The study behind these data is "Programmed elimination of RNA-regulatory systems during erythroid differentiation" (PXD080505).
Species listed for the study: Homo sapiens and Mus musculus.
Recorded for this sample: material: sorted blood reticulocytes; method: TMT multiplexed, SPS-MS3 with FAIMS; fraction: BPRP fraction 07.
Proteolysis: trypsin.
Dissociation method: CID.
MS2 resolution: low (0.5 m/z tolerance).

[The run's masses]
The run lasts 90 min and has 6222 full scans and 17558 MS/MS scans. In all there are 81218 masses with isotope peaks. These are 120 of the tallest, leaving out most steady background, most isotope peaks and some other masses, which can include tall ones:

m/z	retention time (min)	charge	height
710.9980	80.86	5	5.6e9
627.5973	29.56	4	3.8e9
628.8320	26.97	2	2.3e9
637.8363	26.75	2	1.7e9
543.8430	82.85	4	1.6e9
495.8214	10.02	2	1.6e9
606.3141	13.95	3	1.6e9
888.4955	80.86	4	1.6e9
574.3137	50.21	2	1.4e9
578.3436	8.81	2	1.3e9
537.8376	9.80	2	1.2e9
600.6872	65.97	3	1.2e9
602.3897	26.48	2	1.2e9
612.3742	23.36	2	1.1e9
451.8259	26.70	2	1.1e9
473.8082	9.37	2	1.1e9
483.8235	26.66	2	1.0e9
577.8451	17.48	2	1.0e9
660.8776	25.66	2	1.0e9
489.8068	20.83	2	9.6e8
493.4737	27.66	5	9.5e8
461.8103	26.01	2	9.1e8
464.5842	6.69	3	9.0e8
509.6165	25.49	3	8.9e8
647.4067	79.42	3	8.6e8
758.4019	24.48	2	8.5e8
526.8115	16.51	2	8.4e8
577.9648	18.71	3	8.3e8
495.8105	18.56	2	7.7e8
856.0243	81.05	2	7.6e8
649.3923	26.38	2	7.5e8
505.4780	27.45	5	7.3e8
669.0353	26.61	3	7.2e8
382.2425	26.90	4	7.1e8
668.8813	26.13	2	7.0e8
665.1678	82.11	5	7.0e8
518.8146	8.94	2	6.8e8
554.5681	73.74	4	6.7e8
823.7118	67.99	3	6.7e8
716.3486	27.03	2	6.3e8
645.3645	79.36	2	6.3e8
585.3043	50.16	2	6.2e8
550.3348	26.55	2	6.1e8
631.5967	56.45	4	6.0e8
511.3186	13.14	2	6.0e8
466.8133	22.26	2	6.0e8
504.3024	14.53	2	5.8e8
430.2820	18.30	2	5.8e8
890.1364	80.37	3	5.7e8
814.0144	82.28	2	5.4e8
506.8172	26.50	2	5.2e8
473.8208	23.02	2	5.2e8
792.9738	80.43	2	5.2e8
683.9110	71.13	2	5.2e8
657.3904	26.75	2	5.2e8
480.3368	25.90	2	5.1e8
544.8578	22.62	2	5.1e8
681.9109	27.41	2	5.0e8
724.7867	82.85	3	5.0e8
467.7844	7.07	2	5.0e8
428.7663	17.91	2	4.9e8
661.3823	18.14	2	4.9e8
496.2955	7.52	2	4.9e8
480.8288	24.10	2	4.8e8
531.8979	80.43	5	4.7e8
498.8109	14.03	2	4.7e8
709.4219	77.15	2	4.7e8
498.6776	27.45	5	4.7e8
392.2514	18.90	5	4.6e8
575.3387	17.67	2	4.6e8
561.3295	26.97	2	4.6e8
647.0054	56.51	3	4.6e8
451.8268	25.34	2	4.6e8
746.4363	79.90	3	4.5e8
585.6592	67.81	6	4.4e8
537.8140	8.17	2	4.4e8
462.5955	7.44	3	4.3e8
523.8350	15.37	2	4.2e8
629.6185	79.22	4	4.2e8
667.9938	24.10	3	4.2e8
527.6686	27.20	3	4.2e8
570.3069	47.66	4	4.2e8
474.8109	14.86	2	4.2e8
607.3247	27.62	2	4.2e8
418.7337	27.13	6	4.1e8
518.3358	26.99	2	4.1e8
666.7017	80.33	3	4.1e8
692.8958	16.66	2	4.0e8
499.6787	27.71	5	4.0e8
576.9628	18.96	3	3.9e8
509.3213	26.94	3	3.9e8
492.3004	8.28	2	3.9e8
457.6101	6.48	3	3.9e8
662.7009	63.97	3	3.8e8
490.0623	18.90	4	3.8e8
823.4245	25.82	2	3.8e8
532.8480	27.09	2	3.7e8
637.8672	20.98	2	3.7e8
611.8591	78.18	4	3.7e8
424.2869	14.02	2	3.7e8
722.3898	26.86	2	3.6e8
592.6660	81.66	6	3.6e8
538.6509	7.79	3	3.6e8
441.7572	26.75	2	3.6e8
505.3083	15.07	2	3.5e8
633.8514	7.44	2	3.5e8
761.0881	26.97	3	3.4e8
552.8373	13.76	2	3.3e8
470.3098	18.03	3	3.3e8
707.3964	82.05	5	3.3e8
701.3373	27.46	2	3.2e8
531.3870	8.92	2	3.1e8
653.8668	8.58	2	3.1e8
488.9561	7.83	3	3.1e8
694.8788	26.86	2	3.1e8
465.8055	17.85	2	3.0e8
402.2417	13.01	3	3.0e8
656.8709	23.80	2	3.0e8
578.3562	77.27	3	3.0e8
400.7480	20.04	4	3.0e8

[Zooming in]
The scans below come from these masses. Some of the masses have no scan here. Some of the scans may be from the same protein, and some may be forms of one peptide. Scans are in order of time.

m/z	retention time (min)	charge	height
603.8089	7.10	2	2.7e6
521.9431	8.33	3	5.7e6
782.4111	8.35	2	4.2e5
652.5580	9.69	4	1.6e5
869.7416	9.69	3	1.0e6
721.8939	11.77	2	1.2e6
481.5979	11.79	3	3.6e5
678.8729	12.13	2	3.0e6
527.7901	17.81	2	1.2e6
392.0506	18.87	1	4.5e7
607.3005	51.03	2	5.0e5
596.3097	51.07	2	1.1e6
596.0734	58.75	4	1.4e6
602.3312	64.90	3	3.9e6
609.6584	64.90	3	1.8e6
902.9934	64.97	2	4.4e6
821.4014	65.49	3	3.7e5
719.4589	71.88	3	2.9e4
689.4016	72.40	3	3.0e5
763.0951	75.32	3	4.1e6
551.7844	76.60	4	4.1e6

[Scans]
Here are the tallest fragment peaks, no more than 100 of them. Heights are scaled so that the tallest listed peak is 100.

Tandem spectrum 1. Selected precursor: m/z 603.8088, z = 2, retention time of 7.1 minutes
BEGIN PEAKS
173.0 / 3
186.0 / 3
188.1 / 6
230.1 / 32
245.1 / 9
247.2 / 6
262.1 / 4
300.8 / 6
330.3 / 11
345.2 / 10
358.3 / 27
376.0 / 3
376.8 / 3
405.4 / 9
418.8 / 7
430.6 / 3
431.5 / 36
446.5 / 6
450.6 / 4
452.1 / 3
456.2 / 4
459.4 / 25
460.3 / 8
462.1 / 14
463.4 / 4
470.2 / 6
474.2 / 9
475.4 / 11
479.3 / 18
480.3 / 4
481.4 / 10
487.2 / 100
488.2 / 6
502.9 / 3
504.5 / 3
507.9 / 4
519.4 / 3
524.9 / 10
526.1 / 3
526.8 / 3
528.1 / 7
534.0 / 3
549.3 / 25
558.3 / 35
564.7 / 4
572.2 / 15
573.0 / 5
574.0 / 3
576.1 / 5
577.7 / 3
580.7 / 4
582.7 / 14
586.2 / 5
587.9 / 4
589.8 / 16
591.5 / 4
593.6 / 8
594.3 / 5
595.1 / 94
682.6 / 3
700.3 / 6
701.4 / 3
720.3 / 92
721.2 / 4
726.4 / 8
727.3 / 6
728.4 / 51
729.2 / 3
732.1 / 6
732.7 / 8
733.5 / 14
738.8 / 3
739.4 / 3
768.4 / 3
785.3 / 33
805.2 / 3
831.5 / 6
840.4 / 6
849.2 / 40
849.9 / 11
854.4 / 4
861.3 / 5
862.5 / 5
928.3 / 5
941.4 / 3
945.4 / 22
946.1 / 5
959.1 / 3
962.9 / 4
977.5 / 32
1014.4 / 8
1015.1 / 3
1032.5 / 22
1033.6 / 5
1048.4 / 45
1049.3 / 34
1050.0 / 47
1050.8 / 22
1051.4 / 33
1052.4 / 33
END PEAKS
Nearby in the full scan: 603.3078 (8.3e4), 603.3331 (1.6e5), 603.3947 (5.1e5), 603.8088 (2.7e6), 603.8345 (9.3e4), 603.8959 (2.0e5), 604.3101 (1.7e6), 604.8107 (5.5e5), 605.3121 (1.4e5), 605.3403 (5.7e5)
Top candidate: (tmt)-QELQGC(cam)SR (0.75)
Labelled peaks:
m/z 487.2: b(2)+
m/z 595.1: p-H2O++
m/z 720.3: y(6)+
m/z 728.4: b(4)+
m/z 849.2: y(7)+
m/z 785.3: b(5)+
m/z 358.3: b(1)+
m/z 459.4: a(2)+
m/z 945.4: b(6)+
m/z 1032.5: b(7)+
m/z 479.3: y(4)+
m/z 572.2: a(3)+
m/z 462.1: y(4)-NH3+
m/z 330.3: a(1)+
m/z 245.1: y(2)-NH3+
m/z 1014.4: b(7)-H2O+
m/z 470.2: b(2)-NH3+
m/z 488.2: b(2)+ iso1
m/z 1033.6: b(7)+ iso1
m/z 721.2: y(6)+ iso1
m/z 262.1: y(2)+
m/z 480.3: y(4)+ iso1
m/z 768.4: b(5)-NH3+

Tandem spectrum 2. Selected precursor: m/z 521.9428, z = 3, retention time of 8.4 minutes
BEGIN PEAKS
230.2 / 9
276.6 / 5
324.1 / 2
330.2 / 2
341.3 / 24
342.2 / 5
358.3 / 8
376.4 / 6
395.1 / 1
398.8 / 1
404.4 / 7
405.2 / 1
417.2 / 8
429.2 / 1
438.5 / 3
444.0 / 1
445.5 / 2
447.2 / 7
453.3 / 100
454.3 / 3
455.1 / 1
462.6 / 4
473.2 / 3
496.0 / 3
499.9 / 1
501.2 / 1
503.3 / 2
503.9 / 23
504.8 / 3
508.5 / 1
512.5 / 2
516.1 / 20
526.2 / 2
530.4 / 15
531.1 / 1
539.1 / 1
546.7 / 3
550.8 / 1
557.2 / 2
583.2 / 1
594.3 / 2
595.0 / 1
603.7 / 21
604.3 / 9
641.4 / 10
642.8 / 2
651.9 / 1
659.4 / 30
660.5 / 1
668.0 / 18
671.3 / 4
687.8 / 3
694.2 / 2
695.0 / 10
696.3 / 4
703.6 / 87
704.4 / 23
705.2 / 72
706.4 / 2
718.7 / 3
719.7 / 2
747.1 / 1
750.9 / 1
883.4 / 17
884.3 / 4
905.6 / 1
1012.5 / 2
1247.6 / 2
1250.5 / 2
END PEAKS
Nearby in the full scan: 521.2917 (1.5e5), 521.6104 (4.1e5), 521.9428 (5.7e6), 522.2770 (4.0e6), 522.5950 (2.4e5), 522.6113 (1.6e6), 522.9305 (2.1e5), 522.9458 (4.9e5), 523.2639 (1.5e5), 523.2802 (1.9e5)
Top candidate: (tmt)-QAQNPDEGPK(tmt) plus a sodium ion in place of a proton (+21.982 Da), site not determined (0.90)
Labelled peaks:
m/z 453.3: b(6)++
m/z 659.4: y(4)+
m/z 603.7: y(9)++
m/z 516.1: p-H2O+++
m/z 530.4: y(3)+
m/z 641.4: y(4)-H2O+
m/z 447.2: y(6)++
m/z 376.4: y(1)+
m/z 671.3: b(4)+
m/z 473.2: y(2)+
m/z 660.5: y(4)+ iso1

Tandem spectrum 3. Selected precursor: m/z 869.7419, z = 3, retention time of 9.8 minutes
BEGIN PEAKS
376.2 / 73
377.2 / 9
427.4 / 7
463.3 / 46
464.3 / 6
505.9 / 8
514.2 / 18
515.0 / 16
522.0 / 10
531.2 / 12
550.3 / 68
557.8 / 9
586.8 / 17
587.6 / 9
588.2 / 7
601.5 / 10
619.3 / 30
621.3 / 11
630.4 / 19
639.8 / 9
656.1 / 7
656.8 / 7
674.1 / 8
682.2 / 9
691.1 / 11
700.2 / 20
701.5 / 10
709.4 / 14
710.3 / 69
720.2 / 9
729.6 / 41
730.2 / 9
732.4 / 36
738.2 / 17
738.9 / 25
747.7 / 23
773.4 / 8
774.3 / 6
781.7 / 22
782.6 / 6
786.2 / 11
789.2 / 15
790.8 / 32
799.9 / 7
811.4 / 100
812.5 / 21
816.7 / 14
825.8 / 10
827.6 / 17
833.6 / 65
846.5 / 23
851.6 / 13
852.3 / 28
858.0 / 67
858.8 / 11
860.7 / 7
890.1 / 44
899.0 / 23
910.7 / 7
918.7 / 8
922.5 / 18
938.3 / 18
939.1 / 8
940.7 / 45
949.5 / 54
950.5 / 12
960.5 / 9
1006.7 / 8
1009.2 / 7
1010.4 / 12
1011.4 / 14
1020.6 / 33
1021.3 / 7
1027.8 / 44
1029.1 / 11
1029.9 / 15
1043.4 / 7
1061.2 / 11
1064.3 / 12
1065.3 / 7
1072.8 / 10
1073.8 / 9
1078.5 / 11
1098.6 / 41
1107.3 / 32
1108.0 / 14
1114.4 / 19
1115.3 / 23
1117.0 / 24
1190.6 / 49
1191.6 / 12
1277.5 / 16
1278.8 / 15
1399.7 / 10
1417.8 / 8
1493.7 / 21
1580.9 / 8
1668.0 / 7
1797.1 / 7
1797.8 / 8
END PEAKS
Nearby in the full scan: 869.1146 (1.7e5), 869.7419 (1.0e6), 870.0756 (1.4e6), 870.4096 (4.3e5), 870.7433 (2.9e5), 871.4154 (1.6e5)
Top candidate: (tmt)-SSSQLGGNTESSESSETC(cam)SSK(tmt) (0.99)
Labelled peaks:
m/z 811.4: y(5)+
m/z 376.2: y(1)+
m/z 710.3: y(4)+
m/z 550.3: y(3)+
m/z 949.5: b(17)++
m/z 1190.6: b(10)+
m/z 463.3: y(2)+
m/z 940.7: b(17)-H2O++ or y(6)+
m/z 890.1: b(16)-H2O++
m/z 732.4: b(5)+
m/z 1020.6: b(18)-H2O++
m/z 790.8: b(14)++
m/z 619.3: b(4)+
m/z 1117.0: b(20)++
m/z 846.5: b(7)+
m/z 899.0: b(16)++
m/z 747.7: b(13)++
m/z 1493.7: b(13)+
m/z 812.5: y(5)+ iso1
m/z 1114.4: y(8)+
m/z 630.4: b(11)-H2O++
m/z 514.2: y(7)++
m/z 938.3: y(16)++
m/z 586.8: b(10)-H2O++
m/z 1277.5: b(11)+
m/z 709.4: y(11)++
m/z 1191.6: b(10)+ iso1
m/z 1010.4: y(7)-NH3+
m/z 377.2: y(1)+ iso1
m/z 960.5: b(8)+
m/z 557.8: y(8)++
m/z 1043.4: b(9)-H2O+
m/z 656.8: y(10)-H2O++
m/z 464.3: y(2)+ iso1

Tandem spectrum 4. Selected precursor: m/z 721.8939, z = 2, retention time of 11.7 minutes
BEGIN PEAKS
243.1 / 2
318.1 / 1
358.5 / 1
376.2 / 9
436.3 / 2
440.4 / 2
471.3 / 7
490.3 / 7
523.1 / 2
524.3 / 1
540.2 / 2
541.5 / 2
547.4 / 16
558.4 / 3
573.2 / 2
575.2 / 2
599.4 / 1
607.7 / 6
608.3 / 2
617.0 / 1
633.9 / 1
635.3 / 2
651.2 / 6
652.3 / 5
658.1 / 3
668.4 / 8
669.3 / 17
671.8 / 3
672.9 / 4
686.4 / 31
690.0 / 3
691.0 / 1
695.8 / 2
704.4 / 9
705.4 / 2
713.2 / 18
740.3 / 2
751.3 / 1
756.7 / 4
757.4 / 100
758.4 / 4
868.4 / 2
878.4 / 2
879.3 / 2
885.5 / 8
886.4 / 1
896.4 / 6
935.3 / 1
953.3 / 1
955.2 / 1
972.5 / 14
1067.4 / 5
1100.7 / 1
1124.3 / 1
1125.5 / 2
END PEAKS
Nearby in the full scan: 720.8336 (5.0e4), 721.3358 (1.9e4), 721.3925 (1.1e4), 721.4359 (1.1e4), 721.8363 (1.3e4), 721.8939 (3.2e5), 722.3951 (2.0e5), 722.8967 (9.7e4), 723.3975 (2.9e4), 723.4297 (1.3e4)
Top candidate: IDNQSQPLGNK(tmt) (0.99)
Labelled peaks:
m/z 757.4: y(5)+
m/z 686.4: b(6)+
m/z 713.2: p-H2O++
m/z 669.3: b(6)-NH3+
m/z 547.4: y(3)+
m/z 972.5: y(7)+
m/z 376.2: y(1)+
m/z 668.4: b(6)-H2O+
m/z 885.5: y(6)+
m/z 490.3: y(2)+
m/z 471.3: b(4)+
m/z 896.4: b(8)+
m/z 1067.4: b(10)+
m/z 758.4: y(5)+ iso1
m/z 558.4: b(5)+
m/z 740.3: y(5)-NH3+
m/z 886.4: y(6)+ iso1

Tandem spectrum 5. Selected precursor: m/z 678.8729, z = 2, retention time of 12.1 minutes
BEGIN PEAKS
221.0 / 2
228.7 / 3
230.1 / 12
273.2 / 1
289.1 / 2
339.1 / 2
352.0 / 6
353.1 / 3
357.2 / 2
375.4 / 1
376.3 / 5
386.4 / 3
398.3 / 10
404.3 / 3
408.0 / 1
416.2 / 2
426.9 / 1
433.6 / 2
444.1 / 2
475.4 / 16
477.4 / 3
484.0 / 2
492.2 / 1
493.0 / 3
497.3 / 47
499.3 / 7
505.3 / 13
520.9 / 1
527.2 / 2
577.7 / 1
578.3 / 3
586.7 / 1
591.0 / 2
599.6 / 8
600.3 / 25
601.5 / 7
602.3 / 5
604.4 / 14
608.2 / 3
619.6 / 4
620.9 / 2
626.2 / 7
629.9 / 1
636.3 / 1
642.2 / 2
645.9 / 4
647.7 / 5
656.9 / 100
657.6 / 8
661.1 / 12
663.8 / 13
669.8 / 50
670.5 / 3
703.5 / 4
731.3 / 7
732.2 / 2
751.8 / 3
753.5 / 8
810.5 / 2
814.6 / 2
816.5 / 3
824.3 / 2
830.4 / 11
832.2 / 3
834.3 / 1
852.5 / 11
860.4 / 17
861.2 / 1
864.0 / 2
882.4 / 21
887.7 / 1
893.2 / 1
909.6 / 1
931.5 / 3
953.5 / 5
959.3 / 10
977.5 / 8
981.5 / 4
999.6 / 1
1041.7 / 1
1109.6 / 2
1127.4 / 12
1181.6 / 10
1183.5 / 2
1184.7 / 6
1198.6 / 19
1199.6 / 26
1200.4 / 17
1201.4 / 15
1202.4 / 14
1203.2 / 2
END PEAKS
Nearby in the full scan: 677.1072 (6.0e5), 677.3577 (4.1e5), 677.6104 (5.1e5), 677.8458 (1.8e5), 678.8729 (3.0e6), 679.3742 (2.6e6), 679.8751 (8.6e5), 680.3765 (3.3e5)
Top candidate: (tmt)-SSTPEEVK(tmt) + a sodium ion in place of a proton (+21.982 Da) (site open) (0.90)
Labelled peaks:
m/z 669.8: p-H2O++
m/z 882.4: b(6)+
m/z 475.4: y(2)+
m/z 604.4: y(3)+
m/z 505.3: b(3)+
m/z 852.5: y(5)+
m/z 753.5: b(5)+
m/z 602.3: b(4)+
m/z 981.5: b(7)+
m/z 404.3: b(2)+
m/z 386.4: b(2)-H2O+

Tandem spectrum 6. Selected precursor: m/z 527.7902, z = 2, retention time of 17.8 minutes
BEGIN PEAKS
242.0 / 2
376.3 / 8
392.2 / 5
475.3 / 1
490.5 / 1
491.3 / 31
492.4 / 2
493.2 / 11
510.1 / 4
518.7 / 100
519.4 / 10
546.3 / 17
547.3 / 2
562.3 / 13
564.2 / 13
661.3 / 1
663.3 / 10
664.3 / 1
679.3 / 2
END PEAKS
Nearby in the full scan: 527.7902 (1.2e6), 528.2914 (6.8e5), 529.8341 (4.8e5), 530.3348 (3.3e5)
Top candidate: not identified

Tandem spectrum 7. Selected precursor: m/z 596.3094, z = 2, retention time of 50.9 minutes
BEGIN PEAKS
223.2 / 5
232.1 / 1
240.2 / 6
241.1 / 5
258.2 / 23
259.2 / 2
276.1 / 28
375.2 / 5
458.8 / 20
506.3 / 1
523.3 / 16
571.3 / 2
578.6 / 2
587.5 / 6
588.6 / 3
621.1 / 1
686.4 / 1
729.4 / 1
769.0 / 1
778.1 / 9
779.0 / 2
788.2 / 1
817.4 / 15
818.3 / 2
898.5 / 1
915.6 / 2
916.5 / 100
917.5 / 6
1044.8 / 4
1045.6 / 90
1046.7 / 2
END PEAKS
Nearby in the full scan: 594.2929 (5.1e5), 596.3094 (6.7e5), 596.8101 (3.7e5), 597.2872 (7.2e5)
Top candidate: (tmt)-IIDDMVEQ (0.99)
Labelled peaks:
m/z 916.5: b(6)+
m/z 1045.6: b(7)+
m/z 276.1: y(2)+
m/z 258.2: y(2)-H2O+
m/z 817.4: b(5)+
m/z 587.5: p-H2O++
m/z 917.5: b(6)+ iso1
m/z 375.2: y(3)+
m/z 818.3: b(5)+ iso1
m/z 1046.7: b(7)+ iso1
m/z 571.3: b(3)+
m/z 686.4: b(4)+
m/z 898.5: b(6)-H2O+

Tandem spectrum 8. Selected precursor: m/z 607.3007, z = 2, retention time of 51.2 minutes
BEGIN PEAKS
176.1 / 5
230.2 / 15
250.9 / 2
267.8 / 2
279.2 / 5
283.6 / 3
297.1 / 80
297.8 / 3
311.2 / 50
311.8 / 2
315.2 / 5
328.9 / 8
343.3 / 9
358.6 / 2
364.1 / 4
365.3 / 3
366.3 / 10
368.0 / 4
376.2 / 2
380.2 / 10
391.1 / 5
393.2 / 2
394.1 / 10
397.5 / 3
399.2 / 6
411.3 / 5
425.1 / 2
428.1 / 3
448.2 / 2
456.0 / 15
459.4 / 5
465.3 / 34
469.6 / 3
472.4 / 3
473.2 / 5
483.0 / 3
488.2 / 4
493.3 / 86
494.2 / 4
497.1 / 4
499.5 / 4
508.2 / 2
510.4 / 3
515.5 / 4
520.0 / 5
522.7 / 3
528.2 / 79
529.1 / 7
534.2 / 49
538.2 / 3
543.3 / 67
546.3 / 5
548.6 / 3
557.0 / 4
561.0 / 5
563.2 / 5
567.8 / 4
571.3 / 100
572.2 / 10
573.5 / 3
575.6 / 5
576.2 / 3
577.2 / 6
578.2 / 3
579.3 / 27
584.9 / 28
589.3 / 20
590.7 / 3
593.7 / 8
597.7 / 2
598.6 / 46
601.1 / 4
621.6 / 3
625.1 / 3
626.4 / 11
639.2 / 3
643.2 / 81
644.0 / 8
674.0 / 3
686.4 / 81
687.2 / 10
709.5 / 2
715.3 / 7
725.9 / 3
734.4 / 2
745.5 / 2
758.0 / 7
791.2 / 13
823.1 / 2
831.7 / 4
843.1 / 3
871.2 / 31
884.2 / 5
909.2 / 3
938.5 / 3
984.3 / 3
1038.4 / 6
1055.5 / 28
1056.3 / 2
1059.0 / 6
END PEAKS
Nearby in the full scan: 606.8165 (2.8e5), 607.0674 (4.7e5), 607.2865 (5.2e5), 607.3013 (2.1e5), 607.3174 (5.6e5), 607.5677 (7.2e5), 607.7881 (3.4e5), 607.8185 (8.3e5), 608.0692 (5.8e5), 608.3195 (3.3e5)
Top candidate: (tmt)-IIDDMVEQ with a sodium ion in place of a proton (+21.982 Da) (unlocalised) (0.90)
Labelled peaks:
m/z 571.3: b(3)+
m/z 686.4: b(4)+
m/z 643.2: y(5)+
m/z 528.2: y(4)+
m/z 543.3: a(3)+
m/z 598.6: p-H2O++
m/z 871.2: y(7)+
m/z 572.2: b(3)+ iso1
m/z 687.2: b(4)+ iso1
m/z 380.2: y(3)-NH3+
m/z 343.3: b(1)+
m/z 644.0: y(5)+ iso1
m/z 529.1: y(4)+ iso1
m/z 315.2: a(1)+

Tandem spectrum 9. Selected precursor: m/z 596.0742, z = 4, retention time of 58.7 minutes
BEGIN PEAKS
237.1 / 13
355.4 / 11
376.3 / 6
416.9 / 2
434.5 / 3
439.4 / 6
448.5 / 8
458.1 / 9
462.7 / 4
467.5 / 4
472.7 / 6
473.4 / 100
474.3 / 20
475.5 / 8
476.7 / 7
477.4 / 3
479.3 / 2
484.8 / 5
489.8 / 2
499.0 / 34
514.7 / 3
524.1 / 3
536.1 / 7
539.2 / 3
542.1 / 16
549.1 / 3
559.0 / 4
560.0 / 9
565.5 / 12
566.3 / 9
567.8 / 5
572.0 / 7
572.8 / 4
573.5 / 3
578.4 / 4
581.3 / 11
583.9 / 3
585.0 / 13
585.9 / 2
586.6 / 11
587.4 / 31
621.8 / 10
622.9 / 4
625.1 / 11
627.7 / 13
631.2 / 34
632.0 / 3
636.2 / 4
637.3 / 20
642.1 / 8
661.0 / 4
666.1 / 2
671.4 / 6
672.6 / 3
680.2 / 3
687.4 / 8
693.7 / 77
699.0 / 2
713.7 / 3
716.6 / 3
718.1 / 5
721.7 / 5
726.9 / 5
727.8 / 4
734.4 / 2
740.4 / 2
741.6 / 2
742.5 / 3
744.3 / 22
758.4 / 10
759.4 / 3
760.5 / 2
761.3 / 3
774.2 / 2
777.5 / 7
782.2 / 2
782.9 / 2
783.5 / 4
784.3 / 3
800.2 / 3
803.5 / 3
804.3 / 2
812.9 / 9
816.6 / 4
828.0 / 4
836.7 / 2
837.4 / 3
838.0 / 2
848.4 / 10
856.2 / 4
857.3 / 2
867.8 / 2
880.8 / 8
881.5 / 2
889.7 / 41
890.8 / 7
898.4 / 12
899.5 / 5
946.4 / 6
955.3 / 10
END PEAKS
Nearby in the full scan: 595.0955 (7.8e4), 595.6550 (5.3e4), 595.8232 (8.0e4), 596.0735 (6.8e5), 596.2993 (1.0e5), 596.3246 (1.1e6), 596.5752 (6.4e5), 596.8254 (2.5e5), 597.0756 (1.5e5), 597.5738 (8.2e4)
Top candidate: unknown

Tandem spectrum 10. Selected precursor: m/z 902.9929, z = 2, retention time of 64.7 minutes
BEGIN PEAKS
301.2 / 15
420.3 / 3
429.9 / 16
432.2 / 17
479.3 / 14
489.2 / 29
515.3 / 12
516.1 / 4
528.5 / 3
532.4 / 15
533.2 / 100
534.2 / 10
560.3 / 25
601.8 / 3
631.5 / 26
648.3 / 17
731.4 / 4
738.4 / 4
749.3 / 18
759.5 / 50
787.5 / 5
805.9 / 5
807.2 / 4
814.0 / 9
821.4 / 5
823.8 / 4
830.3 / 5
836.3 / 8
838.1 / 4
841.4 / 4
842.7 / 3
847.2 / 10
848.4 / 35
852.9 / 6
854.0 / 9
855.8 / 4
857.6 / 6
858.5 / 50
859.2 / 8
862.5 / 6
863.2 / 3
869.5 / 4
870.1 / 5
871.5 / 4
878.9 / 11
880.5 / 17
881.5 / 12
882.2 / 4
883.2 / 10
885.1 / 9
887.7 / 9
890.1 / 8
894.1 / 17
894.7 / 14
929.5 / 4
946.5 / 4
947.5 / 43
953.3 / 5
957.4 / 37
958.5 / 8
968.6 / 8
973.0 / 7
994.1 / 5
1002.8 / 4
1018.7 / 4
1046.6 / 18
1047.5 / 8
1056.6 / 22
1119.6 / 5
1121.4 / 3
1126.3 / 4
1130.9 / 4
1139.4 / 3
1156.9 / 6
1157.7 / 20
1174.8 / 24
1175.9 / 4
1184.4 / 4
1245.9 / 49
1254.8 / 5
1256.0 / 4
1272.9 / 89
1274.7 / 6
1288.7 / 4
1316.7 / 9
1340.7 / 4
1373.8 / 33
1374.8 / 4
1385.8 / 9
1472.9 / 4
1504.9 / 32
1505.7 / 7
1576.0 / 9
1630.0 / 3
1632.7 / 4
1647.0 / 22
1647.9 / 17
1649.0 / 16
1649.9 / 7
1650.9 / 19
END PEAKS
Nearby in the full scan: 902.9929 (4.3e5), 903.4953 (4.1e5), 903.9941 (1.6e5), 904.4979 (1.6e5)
Top candidate: (tmt)-AMGAAQVVVTDLSASR (0.99)
Labelled peaks:
m/z 533.2: y(5)+
m/z 1272.9: b(11)+
m/z 759.5: b(6)+
m/z 858.5: b(7)+
m/z 1245.9: y(12)+
m/z 947.5: y(9)+
m/z 957.4: b(8)+
m/z 848.4: y(8)+
m/z 1373.8: y(14)+
m/z 1504.9: y(15)+
m/z 489.2: b(3)+
m/z 631.5: b(5)+
m/z 560.3: b(4)+
m/z 1174.8: y(11)+
m/z 1056.6: b(9)+
m/z 1157.7: b(10)+
m/z 1046.6: y(10)+
m/z 749.3: y(7)+
m/z 648.3: y(6)+
m/z 894.1: p-H2O++
m/z 432.2: b(2)+
m/z 532.4: a(4)+
m/z 301.2: b(1)+
m/z 534.2: y(5)+ iso1
m/z 1316.7: y(13)+
m/z 1385.8: b(12)+
m/z 1047.5: y(10)+ iso1
m/z 958.5: b(8)+ iso1
m/z 1505.7: y(15)+ iso1
m/z 1254.8: b(11)-H2O+
m/z 1472.9: b(13)+
m/z 1175.9: y(11)+ iso1
m/z 1374.8: y(14)+ iso1
m/z 841.4: b(7)-NH3+
m/z 420.3: y(4)+

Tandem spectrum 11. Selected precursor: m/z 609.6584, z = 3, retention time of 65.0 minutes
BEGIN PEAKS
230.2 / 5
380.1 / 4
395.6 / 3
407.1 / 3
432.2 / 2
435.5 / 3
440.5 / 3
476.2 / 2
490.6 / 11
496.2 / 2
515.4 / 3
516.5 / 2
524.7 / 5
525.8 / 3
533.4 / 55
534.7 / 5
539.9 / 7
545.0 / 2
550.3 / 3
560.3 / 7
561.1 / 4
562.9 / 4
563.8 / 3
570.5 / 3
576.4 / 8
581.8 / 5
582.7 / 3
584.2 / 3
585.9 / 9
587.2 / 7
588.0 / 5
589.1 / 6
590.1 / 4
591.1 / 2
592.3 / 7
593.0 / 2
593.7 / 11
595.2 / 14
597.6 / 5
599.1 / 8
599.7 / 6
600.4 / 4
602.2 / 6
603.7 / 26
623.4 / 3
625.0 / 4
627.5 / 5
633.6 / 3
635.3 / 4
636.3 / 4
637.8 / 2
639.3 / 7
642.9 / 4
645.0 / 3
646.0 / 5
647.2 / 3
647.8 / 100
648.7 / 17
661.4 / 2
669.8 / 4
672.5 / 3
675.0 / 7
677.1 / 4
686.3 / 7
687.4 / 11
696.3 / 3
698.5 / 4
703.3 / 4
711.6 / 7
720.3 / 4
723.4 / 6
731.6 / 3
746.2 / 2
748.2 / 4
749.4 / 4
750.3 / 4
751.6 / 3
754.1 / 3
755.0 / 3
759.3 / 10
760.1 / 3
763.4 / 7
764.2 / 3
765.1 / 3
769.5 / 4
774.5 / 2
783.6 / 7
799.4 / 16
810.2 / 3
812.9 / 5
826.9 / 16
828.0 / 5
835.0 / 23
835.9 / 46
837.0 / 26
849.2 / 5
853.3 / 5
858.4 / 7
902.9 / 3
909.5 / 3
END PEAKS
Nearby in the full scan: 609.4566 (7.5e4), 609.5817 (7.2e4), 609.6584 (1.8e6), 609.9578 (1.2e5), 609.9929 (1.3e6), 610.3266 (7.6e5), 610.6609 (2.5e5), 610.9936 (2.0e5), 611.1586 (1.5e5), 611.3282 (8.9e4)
Top candidate: unidentified

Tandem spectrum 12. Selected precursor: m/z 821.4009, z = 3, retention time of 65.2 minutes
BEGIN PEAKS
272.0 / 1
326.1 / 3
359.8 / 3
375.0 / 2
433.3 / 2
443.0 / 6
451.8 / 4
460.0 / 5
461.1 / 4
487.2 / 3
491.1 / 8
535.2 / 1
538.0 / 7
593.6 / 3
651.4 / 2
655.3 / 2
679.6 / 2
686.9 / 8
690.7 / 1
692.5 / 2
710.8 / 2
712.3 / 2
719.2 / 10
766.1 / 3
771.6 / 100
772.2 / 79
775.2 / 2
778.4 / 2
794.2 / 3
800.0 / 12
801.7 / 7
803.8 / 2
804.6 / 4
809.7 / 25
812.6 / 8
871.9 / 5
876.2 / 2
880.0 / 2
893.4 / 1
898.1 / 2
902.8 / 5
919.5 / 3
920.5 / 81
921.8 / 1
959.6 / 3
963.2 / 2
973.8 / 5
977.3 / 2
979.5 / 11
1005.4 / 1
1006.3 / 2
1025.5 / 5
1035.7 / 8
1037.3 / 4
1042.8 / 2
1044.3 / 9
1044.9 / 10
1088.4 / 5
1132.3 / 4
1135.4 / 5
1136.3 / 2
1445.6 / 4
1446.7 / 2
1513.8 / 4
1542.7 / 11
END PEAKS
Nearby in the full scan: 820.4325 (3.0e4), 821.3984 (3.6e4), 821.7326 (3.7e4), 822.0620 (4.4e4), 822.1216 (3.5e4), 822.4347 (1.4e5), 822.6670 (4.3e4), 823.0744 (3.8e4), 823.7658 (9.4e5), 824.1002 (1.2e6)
Top candidate: (tmt)-SIGSSGTTPPYC(cam)C(cam)VDLYSLR (0.99)
Labelled peaks:
m/z 771.6: y(12)++
m/z 920.5: b(8)+
m/z 979.5: y(17)-H2O++
m/z 1542.7: y(12)+
m/z 719.2: b(12)++
m/z 1044.9: b(17)++
m/z 1035.7: b(17)-H2O++
m/z 1025.5: y(8)+
m/z 1445.6: y(11)+
m/z 487.2: b(3)+
m/z 651.4: y(5)+
m/z 1446.7: y(11)+ iso1

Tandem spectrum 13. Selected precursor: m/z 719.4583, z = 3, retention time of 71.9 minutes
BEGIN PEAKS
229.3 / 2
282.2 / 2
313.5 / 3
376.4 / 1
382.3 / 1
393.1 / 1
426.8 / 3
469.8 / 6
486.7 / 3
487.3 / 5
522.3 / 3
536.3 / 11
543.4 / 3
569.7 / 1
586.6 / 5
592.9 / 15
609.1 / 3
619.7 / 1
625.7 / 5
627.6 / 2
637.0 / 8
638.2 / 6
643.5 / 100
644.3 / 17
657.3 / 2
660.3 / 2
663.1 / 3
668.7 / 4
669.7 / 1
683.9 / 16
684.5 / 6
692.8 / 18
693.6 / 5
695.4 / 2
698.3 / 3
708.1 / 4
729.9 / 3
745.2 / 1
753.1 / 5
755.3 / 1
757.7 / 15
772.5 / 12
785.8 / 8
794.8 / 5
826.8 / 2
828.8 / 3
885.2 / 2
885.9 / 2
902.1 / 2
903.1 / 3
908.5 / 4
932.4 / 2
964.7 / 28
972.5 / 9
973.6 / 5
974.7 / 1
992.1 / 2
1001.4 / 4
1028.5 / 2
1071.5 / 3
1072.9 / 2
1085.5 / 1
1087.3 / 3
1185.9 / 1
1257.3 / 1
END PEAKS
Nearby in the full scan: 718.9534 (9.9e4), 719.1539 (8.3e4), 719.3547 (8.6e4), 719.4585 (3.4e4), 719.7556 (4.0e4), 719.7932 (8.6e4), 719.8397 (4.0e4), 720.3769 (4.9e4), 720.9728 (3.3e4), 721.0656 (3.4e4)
Top candidate: (tmt)-K(tmt)LGGSAVISLEGK(tmt)PL (0.99)
Labelled peaks:
m/z 643.5: y(4)+
m/z 964.7: b(13)++
m/z 683.9: b(10)-H2O++
m/z 592.9: y(9)++ or b(8)++
m/z 757.7: b(3)+ or b(11)++
m/z 772.5: y(5)+
m/z 536.3: b(7)++
m/z 972.5: y(7)+ or b(6)+
m/z 785.8: y(14)++
m/z 586.6: y(3)+
m/z 543.4: y(8)++
m/z 663.1: y(11)-H2O++
m/z 229.3: y(2)+

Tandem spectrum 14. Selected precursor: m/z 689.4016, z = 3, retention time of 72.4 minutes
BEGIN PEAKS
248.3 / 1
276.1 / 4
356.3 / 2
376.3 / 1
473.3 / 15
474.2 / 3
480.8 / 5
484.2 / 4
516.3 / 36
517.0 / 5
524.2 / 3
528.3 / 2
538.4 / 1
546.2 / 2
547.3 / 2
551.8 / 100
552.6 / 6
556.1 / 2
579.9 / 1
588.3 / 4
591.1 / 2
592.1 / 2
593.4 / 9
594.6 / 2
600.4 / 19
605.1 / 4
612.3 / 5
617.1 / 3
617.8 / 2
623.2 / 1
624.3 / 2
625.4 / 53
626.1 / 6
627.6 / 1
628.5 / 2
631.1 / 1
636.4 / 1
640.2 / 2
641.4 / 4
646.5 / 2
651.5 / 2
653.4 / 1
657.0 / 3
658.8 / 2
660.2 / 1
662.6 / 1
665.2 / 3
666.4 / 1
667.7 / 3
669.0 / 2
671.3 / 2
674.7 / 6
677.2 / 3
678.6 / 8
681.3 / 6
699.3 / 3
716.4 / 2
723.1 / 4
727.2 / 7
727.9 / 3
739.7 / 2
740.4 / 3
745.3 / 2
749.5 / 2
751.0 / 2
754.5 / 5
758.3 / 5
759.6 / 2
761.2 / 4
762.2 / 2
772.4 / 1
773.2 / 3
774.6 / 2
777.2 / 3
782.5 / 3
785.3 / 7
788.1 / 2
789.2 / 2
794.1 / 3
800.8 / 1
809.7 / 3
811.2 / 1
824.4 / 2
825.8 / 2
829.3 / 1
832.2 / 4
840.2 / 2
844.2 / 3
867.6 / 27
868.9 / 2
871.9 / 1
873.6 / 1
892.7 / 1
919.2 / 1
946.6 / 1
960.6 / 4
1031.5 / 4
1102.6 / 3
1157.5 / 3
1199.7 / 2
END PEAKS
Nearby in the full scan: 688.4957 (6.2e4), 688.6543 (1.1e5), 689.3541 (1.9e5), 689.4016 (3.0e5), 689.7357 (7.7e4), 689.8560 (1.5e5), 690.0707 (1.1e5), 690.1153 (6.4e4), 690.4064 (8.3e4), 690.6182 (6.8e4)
Top candidate: (tmt)-NALLLLPEEQQDPK(tmt) (0.99)
Labelled peaks:
m/z 551.8: y(7)++
m/z 867.6: b(6)+
m/z 600.4: y(8)++
m/z 473.3: y(2)+
m/z 754.5: b(5)+
m/z 588.3: y(3)+
m/z 641.4: b(4)+
m/z 474.2: y(2)+ iso1
m/z 1102.6: y(7)+
m/z 657.0: y(9)++
m/z 716.4: y(4)+
m/z 1199.7: y(8)+

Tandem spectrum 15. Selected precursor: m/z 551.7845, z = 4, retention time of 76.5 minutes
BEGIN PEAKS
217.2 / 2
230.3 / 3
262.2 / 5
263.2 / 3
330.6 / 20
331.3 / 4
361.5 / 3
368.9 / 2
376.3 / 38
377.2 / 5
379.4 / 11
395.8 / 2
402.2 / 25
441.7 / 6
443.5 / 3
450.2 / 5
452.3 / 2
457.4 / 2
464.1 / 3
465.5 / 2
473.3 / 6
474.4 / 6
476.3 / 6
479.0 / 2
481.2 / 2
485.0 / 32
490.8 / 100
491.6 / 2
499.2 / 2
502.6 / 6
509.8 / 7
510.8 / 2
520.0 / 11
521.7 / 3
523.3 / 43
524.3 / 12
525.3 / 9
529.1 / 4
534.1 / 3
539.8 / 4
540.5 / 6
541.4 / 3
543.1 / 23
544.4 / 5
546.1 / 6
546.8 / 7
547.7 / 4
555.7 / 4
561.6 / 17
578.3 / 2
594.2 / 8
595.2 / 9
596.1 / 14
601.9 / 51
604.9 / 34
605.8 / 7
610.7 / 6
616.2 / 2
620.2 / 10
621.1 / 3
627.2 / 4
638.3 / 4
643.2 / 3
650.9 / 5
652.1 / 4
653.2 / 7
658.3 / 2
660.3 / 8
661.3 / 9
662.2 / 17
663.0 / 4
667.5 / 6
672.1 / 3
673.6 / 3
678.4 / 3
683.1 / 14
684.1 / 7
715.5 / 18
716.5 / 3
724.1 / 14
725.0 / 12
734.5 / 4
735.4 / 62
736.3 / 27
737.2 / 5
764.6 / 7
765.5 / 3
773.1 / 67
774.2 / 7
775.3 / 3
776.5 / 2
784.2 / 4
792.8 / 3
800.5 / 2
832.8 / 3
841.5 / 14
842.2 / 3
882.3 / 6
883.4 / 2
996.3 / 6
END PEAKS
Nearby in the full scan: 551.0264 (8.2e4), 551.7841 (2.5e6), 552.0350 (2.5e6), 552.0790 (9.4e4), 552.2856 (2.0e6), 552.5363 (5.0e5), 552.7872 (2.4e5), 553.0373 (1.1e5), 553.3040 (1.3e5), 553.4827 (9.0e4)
Top candidate: none found

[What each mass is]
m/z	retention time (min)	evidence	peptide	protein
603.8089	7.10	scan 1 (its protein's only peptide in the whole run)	(tmt)-QELQGC(cam)SR (uncertain)	Uncharacterized protein C9orf40 homolog (Q8VCE4), if the peptide is right (rests on one peptide)
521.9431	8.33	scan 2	(tmt)-QAQNPDEGPK(tmt) plus a sodium ion in place of a proton (+21.982 Da), site not determined	Necap2
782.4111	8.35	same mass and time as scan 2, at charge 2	(tmt)-QAQNPDEGPK(tmt) with a sodium ion in place of a proton (+21.982 Da) (unlocalised)	Necap2
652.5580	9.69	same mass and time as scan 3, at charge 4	(tmt)-SSSQLGGNTESSESSETC(cam)SSK(tmt)	Cnot10
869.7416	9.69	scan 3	(tmt)-SSSQLGGNTESSESSETC(cam)SSK(tmt)	Cnot10
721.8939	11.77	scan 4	IDNQSQPLGNK(tmt)	Tmod1
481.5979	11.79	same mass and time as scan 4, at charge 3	IDNQSQPLGNK(tmt)	Tmod1
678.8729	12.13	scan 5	(tmt)-SSTPEEVK(tmt) + a sodium ion in place of a proton (+21.982 Da) (site open)	Cfl1
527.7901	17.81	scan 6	unknown	-
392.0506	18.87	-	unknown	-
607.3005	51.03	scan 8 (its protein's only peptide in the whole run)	(tmt)-IIDDMVEQ + a sodium ion in place of a proton (+21.982 Da) (site open)	MUC7 (rests on one peptide)
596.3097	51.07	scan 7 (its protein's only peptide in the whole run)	(tmt)-IIDDMVEQ	MUC7 (rests on one peptide)
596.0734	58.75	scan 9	unknown	-
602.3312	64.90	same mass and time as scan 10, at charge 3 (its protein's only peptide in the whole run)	(tmt)-AMGAAQVVVTDLSASR	Sord (rests on one peptide)
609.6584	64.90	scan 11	unknown	-
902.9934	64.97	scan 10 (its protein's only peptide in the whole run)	(tmt)-AMGAAQVVVTDLSASR	Sord (rests on one peptide)
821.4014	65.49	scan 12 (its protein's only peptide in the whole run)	(tmt)-SIGSSGTTPPYC(cam)C(cam)VDLYSLR	Bcas3 (rests on one peptide)
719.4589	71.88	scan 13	(tmt)-K(tmt)LGGSAVISLEGK(tmt)PL	Cfl1
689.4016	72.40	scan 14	(tmt)-NALLLLPEEQQDPK(tmt)	Cnot10
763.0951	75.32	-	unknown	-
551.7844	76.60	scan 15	unknown	-

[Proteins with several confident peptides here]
- Scans 3 and 14: 2 peptides of CCR4-NOT transcription complex subunit 10 (Cnot10, Q8BH15). These scans cover residues 467-480 and 487-507 of its 744 residues.
- Scans 5 and 13: 2 peptides of Cofilin-1 (Cfl1, P18760). These scans cover residues 23-30 and 152-166 of its 166 residues.